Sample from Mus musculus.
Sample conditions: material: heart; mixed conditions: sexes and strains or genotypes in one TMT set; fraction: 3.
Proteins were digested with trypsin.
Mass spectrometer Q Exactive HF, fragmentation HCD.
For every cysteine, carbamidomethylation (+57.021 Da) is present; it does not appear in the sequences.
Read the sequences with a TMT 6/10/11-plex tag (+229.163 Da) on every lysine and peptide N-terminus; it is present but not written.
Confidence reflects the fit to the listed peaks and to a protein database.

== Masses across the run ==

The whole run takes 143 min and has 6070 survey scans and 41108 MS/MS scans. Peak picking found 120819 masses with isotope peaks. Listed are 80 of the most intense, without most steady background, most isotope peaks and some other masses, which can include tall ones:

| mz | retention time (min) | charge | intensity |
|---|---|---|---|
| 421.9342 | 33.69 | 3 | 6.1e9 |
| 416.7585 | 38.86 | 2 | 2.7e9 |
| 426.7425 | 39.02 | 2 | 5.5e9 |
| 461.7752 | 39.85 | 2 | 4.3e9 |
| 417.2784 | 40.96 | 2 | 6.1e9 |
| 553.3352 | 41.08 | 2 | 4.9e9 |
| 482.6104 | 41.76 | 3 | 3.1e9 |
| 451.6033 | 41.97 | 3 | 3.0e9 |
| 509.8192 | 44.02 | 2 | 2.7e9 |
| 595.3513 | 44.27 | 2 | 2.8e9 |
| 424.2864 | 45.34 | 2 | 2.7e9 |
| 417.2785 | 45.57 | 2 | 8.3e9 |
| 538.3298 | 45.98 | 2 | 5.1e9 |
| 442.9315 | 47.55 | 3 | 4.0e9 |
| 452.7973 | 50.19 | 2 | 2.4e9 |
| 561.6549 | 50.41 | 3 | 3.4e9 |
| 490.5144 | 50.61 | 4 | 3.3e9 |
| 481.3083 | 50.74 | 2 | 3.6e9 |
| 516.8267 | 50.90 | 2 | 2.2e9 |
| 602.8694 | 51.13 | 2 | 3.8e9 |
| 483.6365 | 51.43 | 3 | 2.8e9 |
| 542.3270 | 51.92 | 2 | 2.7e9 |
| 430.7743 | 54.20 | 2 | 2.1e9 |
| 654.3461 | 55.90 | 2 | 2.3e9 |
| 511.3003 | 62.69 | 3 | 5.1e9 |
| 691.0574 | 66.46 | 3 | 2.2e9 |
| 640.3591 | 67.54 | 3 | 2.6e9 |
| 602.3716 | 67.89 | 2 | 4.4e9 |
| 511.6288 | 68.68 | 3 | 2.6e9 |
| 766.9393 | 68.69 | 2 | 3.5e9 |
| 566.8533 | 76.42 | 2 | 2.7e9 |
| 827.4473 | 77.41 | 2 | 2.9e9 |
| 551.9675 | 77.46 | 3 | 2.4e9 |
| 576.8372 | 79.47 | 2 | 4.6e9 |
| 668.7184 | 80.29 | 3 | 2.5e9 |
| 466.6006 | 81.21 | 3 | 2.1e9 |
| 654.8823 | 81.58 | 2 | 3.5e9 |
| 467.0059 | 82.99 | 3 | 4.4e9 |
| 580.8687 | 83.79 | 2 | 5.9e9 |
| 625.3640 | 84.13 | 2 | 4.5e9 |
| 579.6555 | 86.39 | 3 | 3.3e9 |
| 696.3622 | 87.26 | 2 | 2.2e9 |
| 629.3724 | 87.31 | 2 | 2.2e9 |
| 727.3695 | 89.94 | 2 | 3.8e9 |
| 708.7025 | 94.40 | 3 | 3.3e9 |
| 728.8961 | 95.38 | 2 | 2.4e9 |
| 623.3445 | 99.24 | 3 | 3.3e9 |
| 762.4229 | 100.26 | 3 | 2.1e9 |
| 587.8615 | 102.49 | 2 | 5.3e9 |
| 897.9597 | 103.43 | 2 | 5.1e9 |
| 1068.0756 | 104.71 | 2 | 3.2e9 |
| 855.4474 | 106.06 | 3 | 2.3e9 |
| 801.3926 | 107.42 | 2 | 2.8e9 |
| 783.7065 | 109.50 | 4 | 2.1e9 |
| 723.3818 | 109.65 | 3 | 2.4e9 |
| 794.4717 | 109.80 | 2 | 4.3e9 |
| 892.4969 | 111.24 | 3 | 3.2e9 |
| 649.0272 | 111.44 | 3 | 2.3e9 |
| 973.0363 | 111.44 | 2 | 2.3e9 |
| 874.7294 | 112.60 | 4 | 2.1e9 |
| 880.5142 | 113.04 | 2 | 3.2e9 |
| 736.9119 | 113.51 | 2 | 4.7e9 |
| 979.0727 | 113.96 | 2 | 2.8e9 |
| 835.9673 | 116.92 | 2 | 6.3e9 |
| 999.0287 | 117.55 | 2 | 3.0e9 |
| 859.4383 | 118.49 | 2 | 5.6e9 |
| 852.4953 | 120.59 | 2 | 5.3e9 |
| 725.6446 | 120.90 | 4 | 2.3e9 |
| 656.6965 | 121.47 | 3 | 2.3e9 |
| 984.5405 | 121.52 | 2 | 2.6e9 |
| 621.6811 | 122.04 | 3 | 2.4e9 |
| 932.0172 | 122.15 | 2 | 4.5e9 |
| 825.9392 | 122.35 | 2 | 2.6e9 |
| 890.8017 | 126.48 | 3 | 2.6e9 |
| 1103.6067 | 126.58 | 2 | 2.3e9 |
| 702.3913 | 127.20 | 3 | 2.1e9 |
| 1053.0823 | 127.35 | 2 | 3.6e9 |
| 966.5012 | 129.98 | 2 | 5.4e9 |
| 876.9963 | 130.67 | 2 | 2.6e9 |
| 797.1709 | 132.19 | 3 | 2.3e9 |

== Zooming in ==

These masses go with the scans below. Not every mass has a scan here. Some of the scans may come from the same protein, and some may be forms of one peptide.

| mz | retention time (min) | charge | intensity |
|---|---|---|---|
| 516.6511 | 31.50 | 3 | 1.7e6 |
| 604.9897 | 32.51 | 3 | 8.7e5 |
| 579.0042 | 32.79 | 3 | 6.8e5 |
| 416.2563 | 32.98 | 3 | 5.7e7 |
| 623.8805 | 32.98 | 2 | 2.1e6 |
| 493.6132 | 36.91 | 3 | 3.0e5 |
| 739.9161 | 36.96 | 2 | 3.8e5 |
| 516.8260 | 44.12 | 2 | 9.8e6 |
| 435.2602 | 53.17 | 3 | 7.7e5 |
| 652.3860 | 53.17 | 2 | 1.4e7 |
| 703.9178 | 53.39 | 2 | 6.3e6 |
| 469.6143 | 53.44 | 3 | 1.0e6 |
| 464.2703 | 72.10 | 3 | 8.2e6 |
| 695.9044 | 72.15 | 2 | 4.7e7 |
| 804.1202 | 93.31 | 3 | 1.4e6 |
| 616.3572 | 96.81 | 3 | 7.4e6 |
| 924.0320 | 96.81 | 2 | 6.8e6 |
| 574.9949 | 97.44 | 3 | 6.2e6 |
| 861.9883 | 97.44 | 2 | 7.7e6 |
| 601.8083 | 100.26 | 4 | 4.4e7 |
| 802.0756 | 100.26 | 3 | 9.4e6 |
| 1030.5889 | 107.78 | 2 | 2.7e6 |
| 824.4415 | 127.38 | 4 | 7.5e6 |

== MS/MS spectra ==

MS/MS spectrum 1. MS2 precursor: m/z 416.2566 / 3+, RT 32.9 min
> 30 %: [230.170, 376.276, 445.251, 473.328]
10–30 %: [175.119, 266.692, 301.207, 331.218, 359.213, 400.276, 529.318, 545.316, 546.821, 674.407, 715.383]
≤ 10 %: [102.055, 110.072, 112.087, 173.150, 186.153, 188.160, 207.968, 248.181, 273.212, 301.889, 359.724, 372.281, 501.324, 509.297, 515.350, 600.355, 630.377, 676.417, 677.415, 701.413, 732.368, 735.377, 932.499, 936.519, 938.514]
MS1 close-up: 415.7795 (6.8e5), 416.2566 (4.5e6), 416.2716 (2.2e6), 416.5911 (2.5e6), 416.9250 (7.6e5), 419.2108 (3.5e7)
Likeliest peptide: AVEADRK
ID confidence: very high
Alternatives: none close
Ions assigned:
- 376.276: y1 +K
- 266.692: y2++ +R
- 359.724: y4++ +AD
- 301.207: b1 +A
- 400.276: b2 +V
- 529.318: b3 +E
- 600.355: b4 +A
- 715.383: b5 +D
- 515.350: y2-NH3
- 630.377: y3-NH3
- 701.413: y4-NH3
- 273.212: a1
- 372.281: a2
- 501.324: a3
- 102.055: Imm-E
- 112.087: Imm-R-NH3
- 230.170: intact tag

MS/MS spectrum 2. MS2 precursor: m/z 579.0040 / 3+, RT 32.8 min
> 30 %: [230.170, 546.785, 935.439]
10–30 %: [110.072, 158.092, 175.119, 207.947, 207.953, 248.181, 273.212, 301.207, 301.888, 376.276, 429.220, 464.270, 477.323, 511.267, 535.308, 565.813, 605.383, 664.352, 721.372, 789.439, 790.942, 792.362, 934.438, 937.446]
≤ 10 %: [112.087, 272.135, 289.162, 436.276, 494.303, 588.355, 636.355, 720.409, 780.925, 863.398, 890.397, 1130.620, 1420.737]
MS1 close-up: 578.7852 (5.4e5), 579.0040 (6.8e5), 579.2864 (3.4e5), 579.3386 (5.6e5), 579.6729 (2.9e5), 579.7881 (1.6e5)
Likeliest peptide: KGEGGQN(+0.98)QTK
ID confidence: high
Alternatives: none close
Ions assigned:
- 376.276: y1 +K
- 477.323: y2 +T
- 605.383: y3 +Q
- 720.409: y4 +N(+0.98)
- 1130.620: b7
- 565.813: b7++
- 588.355: y3-NH3
- 230.170: intact tag

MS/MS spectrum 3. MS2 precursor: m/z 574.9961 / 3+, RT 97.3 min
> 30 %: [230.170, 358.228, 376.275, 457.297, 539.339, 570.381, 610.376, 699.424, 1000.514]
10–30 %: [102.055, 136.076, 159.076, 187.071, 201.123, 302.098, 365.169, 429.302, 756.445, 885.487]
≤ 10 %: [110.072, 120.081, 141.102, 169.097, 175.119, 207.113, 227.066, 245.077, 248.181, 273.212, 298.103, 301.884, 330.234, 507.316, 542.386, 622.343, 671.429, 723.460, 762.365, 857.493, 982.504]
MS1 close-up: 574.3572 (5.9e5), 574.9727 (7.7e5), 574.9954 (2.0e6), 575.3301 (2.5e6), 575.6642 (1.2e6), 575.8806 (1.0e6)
Likeliest peptide: QVLEGEDIAYK
ID confidence: very high
Alternatives: none close
Ions assigned:
- 376.275: y1 +K
- 539.339: y2 +Y
- 610.376: y3 +A
- 723.460: y4 +I
- 358.228: b1 +Q
- 457.297: b2 +V
- 570.381: b3 +L
- 699.424: b4 +E
- 756.445: b5 +G
- 885.487: b6 +E
- 1000.514: b7 +D
- 982.504: b7-H2O
- 330.234: a1
- 429.302: a2
- 542.386: a3
- 671.429: a4
- 857.493: a6
- 159.076: internal EG-CO
- 187.071: internal EG
- 227.066: internal ED-H2O
- 245.077: internal ED
- 302.098: internal GED
- 102.055: Imm-E
- 136.076: Imm-Y
- 230.170: intact tag

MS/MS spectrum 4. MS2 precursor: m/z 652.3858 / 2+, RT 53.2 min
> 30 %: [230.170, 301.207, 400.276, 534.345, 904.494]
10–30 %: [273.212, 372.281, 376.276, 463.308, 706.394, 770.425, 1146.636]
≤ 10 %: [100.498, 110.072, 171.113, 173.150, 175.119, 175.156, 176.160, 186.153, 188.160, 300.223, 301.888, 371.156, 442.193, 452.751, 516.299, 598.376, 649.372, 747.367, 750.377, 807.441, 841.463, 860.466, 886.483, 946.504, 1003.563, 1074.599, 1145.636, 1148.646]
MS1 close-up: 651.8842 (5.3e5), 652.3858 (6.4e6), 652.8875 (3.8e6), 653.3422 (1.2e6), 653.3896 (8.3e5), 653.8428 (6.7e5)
Likeliest peptide: AVPTGDASK
ID confidence: very high
Alternatives: none close
Ions assigned:
- 376.276: y1 +K
- 463.308: y2 +S
- 534.345: y3 +A
- 649.372: y4 +D
- 706.394: y5 +G
- 807.441: y6 +T
- 904.494: y7 +P
- 452.751: y7++
- 1003.563: y8 +V
- 301.207: b1 +A
- 400.276: b2 +V
- 598.376: b4 +PT
- 770.425: b6 +GD
- 841.463: b7 +A
- 886.483: y7-H2O
- 273.212: a1
- 372.281: a2
- 371.156: internal PTGD
- 442.193: internal PTGDA
- 230.170: intact tag

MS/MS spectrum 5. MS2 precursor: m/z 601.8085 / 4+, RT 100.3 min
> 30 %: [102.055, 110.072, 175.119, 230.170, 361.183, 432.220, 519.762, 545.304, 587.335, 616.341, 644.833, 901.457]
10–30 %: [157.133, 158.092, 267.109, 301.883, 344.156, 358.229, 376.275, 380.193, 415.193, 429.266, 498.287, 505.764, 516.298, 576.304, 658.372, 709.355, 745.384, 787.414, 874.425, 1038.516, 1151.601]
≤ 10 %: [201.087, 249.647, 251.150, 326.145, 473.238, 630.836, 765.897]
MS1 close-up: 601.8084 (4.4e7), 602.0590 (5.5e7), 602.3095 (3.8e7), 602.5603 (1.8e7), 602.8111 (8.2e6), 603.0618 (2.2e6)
Likeliest peptide: QASAAENHIHELEEALAGER
ID confidence: very high
Alternatives: none close
Ions assigned:
- 175.119: y1 +R
- 361.183: y3 +GE
- 432.220: y4 +A
- 545.304: y5 +L
- 616.341: y6 +A
- 745.384: y7 +E
- 874.425: y8 +E
- 358.229: b1 +Q
- 429.266: b2 +A
- 516.298: b3 +S
- 587.335: b4 +A
- 658.372: b5 +A
- 787.414: b6 +E
- 901.457: b7 +N
- 1038.516: b8 +H
- 519.762: b8++
- 1151.601: b9 +I
- 576.304: b9++
- 644.833: b10++ +H
- 709.355: b11++ +E
- 473.238: b11+++
- 765.897: b12++ +L
- 158.092: y1-NH3
- 344.156: y3-NH3
- 415.193: y4-NH3
- 498.287: b3-H2O
- 201.087: internal AE
- 251.150: internal HI
- 267.109: internal HE
- 380.193: internal IHE
- 102.055: Imm-E
- 110.072: Imm-H
- 230.170: intact tag

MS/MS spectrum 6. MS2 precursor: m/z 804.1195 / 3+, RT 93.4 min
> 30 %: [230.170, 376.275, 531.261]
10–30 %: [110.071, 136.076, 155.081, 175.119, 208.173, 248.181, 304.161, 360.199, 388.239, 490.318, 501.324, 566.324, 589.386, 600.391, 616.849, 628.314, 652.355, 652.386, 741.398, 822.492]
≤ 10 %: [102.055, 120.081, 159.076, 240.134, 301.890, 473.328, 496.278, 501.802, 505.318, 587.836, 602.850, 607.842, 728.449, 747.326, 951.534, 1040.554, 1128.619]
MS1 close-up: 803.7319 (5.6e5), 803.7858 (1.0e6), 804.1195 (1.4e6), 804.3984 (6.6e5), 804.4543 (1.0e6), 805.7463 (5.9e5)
Likeliest peptide: DKTAQETVQEGIFEK
ID confidence: very high
Alternatives: none close
Ions assigned:
- 376.275: y1 +K
- 505.318: y2 +E
- 652.386: y3 +F
- 822.492: y5 +GI
- 951.534: y6 +E
- 501.802: b5++
- 566.324: b6++ +E
- 616.849: b7++ +T
- 607.842: b7-H2O++
- 102.055: Imm-E
- 120.081: Imm-F
- 230.170: intact tag

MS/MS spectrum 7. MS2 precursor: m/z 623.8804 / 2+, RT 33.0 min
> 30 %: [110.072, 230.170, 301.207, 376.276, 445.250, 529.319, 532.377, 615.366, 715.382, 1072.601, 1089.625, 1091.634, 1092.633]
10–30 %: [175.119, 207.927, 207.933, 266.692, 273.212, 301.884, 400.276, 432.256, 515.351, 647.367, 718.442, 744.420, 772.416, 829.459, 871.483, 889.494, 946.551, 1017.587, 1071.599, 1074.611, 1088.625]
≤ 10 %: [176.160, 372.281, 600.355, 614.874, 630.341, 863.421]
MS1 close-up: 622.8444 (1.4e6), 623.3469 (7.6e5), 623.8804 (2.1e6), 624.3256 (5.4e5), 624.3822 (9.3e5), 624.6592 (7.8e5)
The same neutral mass as scan 1, in a different charge state and at about the same time. Shared peaks include scan 1's b1, b2, b3, b4, b5 and y1.
Likeliest peptide: AVEADRK
ID confidence: very high
Alternatives: none close
Ions assigned:
- 376.276: y1 +K
- 532.377: y2 +R
- 718.442: y4 +AD
- 946.551: y6 +VE
- 301.207: b1 +A
- 400.276: b2 +V
- 529.319: b3 +E
- 600.355: b4 +A
- 715.382: b5 +D
- 871.483: b6 +R
- 515.351: y2-NH3
- 273.212: a1
- 372.281: a2
- 614.874: precursor-H2O++
- 615.366: precursor-NH3++
- 230.170: intact tag

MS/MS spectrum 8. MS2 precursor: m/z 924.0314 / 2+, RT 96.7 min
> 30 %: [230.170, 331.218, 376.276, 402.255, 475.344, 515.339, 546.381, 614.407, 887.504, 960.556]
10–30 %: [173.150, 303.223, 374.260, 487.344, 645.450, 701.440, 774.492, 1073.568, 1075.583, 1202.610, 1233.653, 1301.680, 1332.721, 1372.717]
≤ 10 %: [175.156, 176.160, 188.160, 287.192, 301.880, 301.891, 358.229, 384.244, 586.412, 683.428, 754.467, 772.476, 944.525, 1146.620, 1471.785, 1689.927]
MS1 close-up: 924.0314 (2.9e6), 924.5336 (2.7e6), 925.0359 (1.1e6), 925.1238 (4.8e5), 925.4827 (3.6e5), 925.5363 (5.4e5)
Likeliest peptide: TALVSADGEEVAVK
ID confidence: very high
Alternatives: none close
Ions assigned:
- 376.276: y1 +K
- 475.344: y2 +V
- 546.381: y3 +A
- 645.450: y4 +V
- 774.492: y5 +E
- 960.556: y7 +GE
- 1075.583: y8 +D
- 1146.620: y9 +A
- 1233.653: y10 +S
- 1332.721: y11 +V
- 331.218: b1 +T
- 402.255: b2 +A
- 515.339: b3 +L
- 614.407: b4 +V
- 701.440: b5 +S
- 772.476: b6 +A
- 887.504: b7 +D
- 944.525: b8 +G
- 1073.568: b9 +E
- 1202.610: b10 +E
- 1301.680: b11 +V
- 1372.717: b12 +A
- 1471.785: b13 +V
- 384.244: b2-H2O
- 683.428: b5-H2O
- 754.467: b6-H2O
- 303.223: a1
- 374.260: a2
- 487.344: a3
- 586.412: a4
- 230.170: intact tag

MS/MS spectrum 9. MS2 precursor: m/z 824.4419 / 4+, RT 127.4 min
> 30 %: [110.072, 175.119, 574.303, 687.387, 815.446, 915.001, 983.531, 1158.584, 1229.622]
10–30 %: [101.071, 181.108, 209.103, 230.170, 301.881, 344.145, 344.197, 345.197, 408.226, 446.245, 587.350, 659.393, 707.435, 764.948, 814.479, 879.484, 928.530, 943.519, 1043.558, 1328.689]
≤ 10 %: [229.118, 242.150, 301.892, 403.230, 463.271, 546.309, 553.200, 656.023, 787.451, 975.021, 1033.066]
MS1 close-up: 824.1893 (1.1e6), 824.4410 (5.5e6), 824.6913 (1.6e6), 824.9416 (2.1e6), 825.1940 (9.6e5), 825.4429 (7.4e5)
Likeliest peptide: no reliable match

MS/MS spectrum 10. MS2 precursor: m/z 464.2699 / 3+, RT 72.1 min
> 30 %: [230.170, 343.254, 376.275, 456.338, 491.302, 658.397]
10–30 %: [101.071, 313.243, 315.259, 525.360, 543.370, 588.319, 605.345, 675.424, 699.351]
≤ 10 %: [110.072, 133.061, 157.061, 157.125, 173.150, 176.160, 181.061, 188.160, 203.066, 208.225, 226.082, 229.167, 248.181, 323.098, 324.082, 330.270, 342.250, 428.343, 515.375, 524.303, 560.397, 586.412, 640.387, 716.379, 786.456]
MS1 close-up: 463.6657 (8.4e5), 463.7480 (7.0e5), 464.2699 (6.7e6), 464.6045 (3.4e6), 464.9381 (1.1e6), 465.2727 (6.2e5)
Likeliest peptide: LLSDQNDK
ID confidence: very high
Alternatives: none close
Ions assigned:
- 376.275: y1 +K
- 491.302: y2 +D
- 605.345: y3 +N
- 343.254: b1 +L
- 456.338: b2 +L
- 543.370: b3 +S
- 658.397: b4 +D
- 786.456: b5 +Q
- 588.319: y3-NH3
- 716.379: y4-NH3
- 525.360: b3-H2O
- 640.387: b4-H2O
- 315.259: a1
- 428.343: a2
- 515.375: a3
- 203.066: internal SD
- 101.071: Imm-Q
- 230.170: intact tag

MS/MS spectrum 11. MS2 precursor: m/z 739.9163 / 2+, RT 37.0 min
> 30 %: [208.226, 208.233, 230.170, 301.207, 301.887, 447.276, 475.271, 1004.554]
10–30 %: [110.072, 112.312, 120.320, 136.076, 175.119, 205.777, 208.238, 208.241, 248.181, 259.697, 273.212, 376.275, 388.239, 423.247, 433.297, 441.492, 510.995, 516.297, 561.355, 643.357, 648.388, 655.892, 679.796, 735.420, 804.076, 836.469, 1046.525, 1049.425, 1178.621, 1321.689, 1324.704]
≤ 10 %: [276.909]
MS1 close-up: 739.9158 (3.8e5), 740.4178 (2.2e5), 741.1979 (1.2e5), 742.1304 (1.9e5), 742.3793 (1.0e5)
Likeliest peptide: ASSPATSSQGK
ID confidence: very high
Alternatives: none close
Ions assigned:
- 376.275: y1 +K
- 433.297: y2 +G
- 561.355: y3 +Q
- 648.388: y4 +S
- 735.420: y5 +S
- 836.469: y6 +T
- 1004.554: y8 +PA
- 1178.621: y10 +SS
- 301.207: b1 +A
- 388.239: b2 +S
- 475.271: b3 +S
- 643.357: b5 +PA
- 1046.525: b9
- 273.212: a1
- 447.276: a3
- 230.170: intact tag

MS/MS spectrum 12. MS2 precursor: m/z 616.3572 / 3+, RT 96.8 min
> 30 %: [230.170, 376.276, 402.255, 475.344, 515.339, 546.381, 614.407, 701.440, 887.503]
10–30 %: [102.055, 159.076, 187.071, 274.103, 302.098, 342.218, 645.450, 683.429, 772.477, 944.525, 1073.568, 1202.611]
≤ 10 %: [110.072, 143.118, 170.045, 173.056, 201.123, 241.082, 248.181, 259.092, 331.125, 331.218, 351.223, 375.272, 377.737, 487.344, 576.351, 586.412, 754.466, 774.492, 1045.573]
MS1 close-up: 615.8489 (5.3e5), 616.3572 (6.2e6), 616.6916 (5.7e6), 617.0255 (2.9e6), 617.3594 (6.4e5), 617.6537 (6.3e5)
The same neutral mass as scan 8, at another charge and at about the same time. Recurring here: scan 8's b8, b9, b10, y1, y2, y3, y4 and y5.
Likeliest peptide: TALVSADGEEVAVK
ID confidence: very high
Alternatives: none close
Ions assigned:
- 376.276: y1 +K
- 475.344: y2 +V
- 546.381: y3 +A
- 645.450: y4 +V
- 774.492: y5 +E
- 331.218: b1 +T
- 402.255: b2 +A
- 515.339: b3 +L
- 614.407: b4 +V
- 701.440: b5 +S
- 772.477: b6 +A
- 887.503: b7 +D
- 944.525: b8 +G
- 1073.568: b9 +E
- 1202.611: b10 +E
- 683.429: b5-H2O
- 754.466: b6-H2O
- 487.344: a3
- 586.412: a4
- 1045.573: a9
- 159.076: internal SA
- 173.056: internal DG
- 187.071: internal AD
- 241.082: internal EE-H2O
- 259.092: internal EE
- 274.103: internal SAD
- 302.098: internal DGE
- 331.125: internal SADG
- 102.055: Imm-E
- 230.170: intact tag

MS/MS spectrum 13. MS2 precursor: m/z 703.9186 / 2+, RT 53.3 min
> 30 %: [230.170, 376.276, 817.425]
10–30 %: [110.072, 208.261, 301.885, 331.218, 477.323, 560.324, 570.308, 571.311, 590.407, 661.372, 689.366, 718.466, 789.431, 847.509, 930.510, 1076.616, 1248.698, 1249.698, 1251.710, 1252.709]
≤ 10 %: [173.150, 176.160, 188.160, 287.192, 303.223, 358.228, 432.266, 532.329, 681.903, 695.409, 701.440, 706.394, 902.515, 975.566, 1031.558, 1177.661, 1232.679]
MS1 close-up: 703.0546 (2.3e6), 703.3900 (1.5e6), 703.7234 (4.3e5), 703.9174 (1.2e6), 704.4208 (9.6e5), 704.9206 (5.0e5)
Likeliest peptide: TTQEQLTK
ID confidence: very high
Alternatives: none close
Ions assigned:
- 376.276: y1 +K
- 477.323: y2 +T
- 590.407: y3 +L
- 718.466: y4 +Q
- 847.509: y5 +E
- 975.566: y6 +Q
- 1076.616: y7 +T
- 331.218: b1 +T
- 432.266: b2 +T
- 560.324: b3 +Q
- 689.366: b4 +E
- 817.425: b5 +Q
- 930.510: b6 +L
- 1031.558: b7 +T
- 701.440: y4-NH3
- 303.223: a1
- 532.329: a3
- 661.372: a4
- 789.431: a5
- 902.515: a6
- 695.409: precursor-NH3++
- 230.170: intact tag

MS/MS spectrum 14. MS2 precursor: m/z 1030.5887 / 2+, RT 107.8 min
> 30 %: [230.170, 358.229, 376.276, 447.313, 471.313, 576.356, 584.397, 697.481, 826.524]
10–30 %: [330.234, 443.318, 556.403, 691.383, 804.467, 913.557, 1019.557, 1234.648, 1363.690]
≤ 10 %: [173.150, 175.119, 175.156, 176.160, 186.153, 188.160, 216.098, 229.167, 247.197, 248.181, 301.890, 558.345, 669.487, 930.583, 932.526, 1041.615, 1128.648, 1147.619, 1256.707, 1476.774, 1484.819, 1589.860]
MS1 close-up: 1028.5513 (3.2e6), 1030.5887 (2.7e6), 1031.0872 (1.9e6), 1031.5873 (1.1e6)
Likeliest peptide: QLLLESQSQLDEAK
ID confidence: very high
Alternatives: none close
Ions assigned:
- 376.276: y1 +K
- 447.313: y2 +A
- 576.356: y3 +E
- 691.383: y4 +D
- 804.467: y5 +L
- 932.526: y6 +Q
- 1019.557: y7 +S
- 1147.619: y8 +Q
- 1234.648: y9 +S
- 1363.690: y10 +E
- 1476.774: y11 +L
- 1589.860: y12 +L
- 358.229: b1 +Q
- 471.313: b2 +L
- 584.397: b3 +L
- 697.481: b4 +L
- 826.524: b5 +E
- 913.557: b6 +S
- 1041.615: b7 +Q
- 1128.648: b8 +S
- 1256.707: b9 +Q
- 1484.819: b11 +LD
- 558.345: y3-H2O
- 330.234: a1
- 443.318: a2
- 556.403: a3
- 669.487: a4
- 216.098: internal SQ
- 230.170: intact tag

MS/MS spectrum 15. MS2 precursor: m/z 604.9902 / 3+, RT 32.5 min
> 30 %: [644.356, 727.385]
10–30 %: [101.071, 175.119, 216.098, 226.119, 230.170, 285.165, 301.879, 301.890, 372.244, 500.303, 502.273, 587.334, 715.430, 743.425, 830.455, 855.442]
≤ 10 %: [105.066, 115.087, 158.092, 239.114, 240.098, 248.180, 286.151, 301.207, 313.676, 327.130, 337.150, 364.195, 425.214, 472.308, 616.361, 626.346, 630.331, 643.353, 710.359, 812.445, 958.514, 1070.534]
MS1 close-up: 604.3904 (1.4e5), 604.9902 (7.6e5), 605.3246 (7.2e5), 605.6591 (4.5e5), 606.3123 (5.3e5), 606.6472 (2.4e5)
Likeliest peptide: AAQSGVSQQPQAQQR
ID confidence: very high
Alternatives: none close
Ions assigned:
- 175.119: y1 +R
- 502.273: y4 +AQQ
- 630.331: y5 +Q
- 727.385: y6 +P
- 364.195: y6++
- 855.442: y7 +Q
- 1070.534: y9 +SQ
- 301.207: b1 +A
- 372.244: b2 +A
- 500.303: b3 +Q
- 587.334: b4 +S
- 644.356: b5 +G
- 743.425: b6 +V
- 830.455: b7 +S
- 958.514: b8 +Q
- 158.092: y1-NH3
- 285.165: y2-H2O
- 286.151: y2-NH3
- 710.359: y6-NH3
- 626.346: b5-H2O
- 812.445: b7-H2O
- 472.308: a3
- 616.361: a5
- 715.430: a6
- 216.098: internal QS
- 226.119: internal QP
- 425.214: internal QPQA
- 101.071: Imm-Q
- 230.170: intact tag

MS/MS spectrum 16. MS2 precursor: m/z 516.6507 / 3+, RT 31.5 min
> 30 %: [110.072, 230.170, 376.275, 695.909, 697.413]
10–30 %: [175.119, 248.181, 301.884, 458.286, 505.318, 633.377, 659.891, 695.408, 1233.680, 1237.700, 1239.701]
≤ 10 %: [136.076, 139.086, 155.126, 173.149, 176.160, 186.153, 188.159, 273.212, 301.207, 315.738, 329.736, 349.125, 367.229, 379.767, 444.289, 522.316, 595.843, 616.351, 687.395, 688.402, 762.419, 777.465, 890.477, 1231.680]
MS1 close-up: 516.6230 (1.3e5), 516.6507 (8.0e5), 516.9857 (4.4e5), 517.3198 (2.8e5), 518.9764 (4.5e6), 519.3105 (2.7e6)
Likeliest peptide: AKQEQEK
ID confidence: very high
Alternatives: none close
Ions assigned:
- 376.275: y1 +K
- 505.318: y2 +E
- 633.377: y3 +Q
- 762.419: y4 +E
- 890.477: y5 +Q
- 301.207: b1 +A
- 329.736: b2++ +K
- 458.286: b4++ +QE
- 522.316: b5++ +Q
- 616.351: y3-NH3
- 273.212: a1
- 230.170: intact tag

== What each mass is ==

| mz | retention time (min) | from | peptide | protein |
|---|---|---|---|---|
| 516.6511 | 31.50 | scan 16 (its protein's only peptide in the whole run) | AKQEQEK | Ctr9 (rests on one peptide) |
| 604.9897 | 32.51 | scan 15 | AAQSGVSQQPQAQQR | Sorbs1 |
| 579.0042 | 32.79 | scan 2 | KGEGGQN(+0.98)QTK | Rrbp1 |
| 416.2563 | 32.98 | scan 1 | AVEADRK | Sorbs1 |
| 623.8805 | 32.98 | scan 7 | AVEADRK | Sorbs1 |
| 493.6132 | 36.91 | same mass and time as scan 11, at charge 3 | ASSPATSSQGK | Rrbp1 |
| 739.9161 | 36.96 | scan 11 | ASSPATSSQGK | Rrbp1 |
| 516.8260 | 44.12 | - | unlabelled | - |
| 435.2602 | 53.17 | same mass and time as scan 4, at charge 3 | AVPTGDASK | Flna |
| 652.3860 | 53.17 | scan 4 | AVPTGDASK | Flna |
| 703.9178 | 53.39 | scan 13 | TTQEQLTK | Rrbp1 |
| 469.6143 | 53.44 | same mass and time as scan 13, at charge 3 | TTQEQLTK | Rrbp1 |
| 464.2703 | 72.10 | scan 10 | LLSDQNDK | Lmnb2 |
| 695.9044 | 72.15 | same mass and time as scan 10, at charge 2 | LLSDQNDK | Lmnb2 |
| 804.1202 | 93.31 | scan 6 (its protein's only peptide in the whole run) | DKTAQETVQEGIFEK | Mphosph8 (rests on one peptide) |
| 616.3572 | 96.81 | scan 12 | TALVSADGEEVAVK | Lmnb2 |
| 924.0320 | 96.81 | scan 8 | TALVSADGEEVAVK | Lmnb2 |
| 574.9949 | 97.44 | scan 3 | QVLEGEDIAYK | Lmnb2 |
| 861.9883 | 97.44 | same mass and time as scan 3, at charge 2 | QVLEGEDIAYK | Lmnb2 |
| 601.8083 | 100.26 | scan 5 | QASAAENHIHELEEALAGER | Lmnb2 |
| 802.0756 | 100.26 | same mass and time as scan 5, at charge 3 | QASAAENHIHELEEALAGER | Lmnb2 |
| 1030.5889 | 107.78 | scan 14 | QLLLESQSQLDEAK | Rrbp1 |
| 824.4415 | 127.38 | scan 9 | unlabelled | - |

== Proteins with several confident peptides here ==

- Scans 1, 7 and 15: 2 peptides of Sorbin and SH3 domain containing 1 (Sorbs1, A0A5F8MPJ2). These scans cover residues 1096-1117 of its 1189 residues.
- Scans 2, 11, 13 and 14: 4 peptides of Ribosome-binding protein 1 (Rrbp1, Q99PL5). These scans cover residues 189-199, 401-410, 1427-1440 and 1571-1578 of its 1605 residues.
- Scans 3, 5, 8, 10 and 12: 4 peptides of Lamin-B2 (Lmnb2, P21619). These scans cover residues 269-276, 305-324, 482-492 and 538-551 of its 596 residues.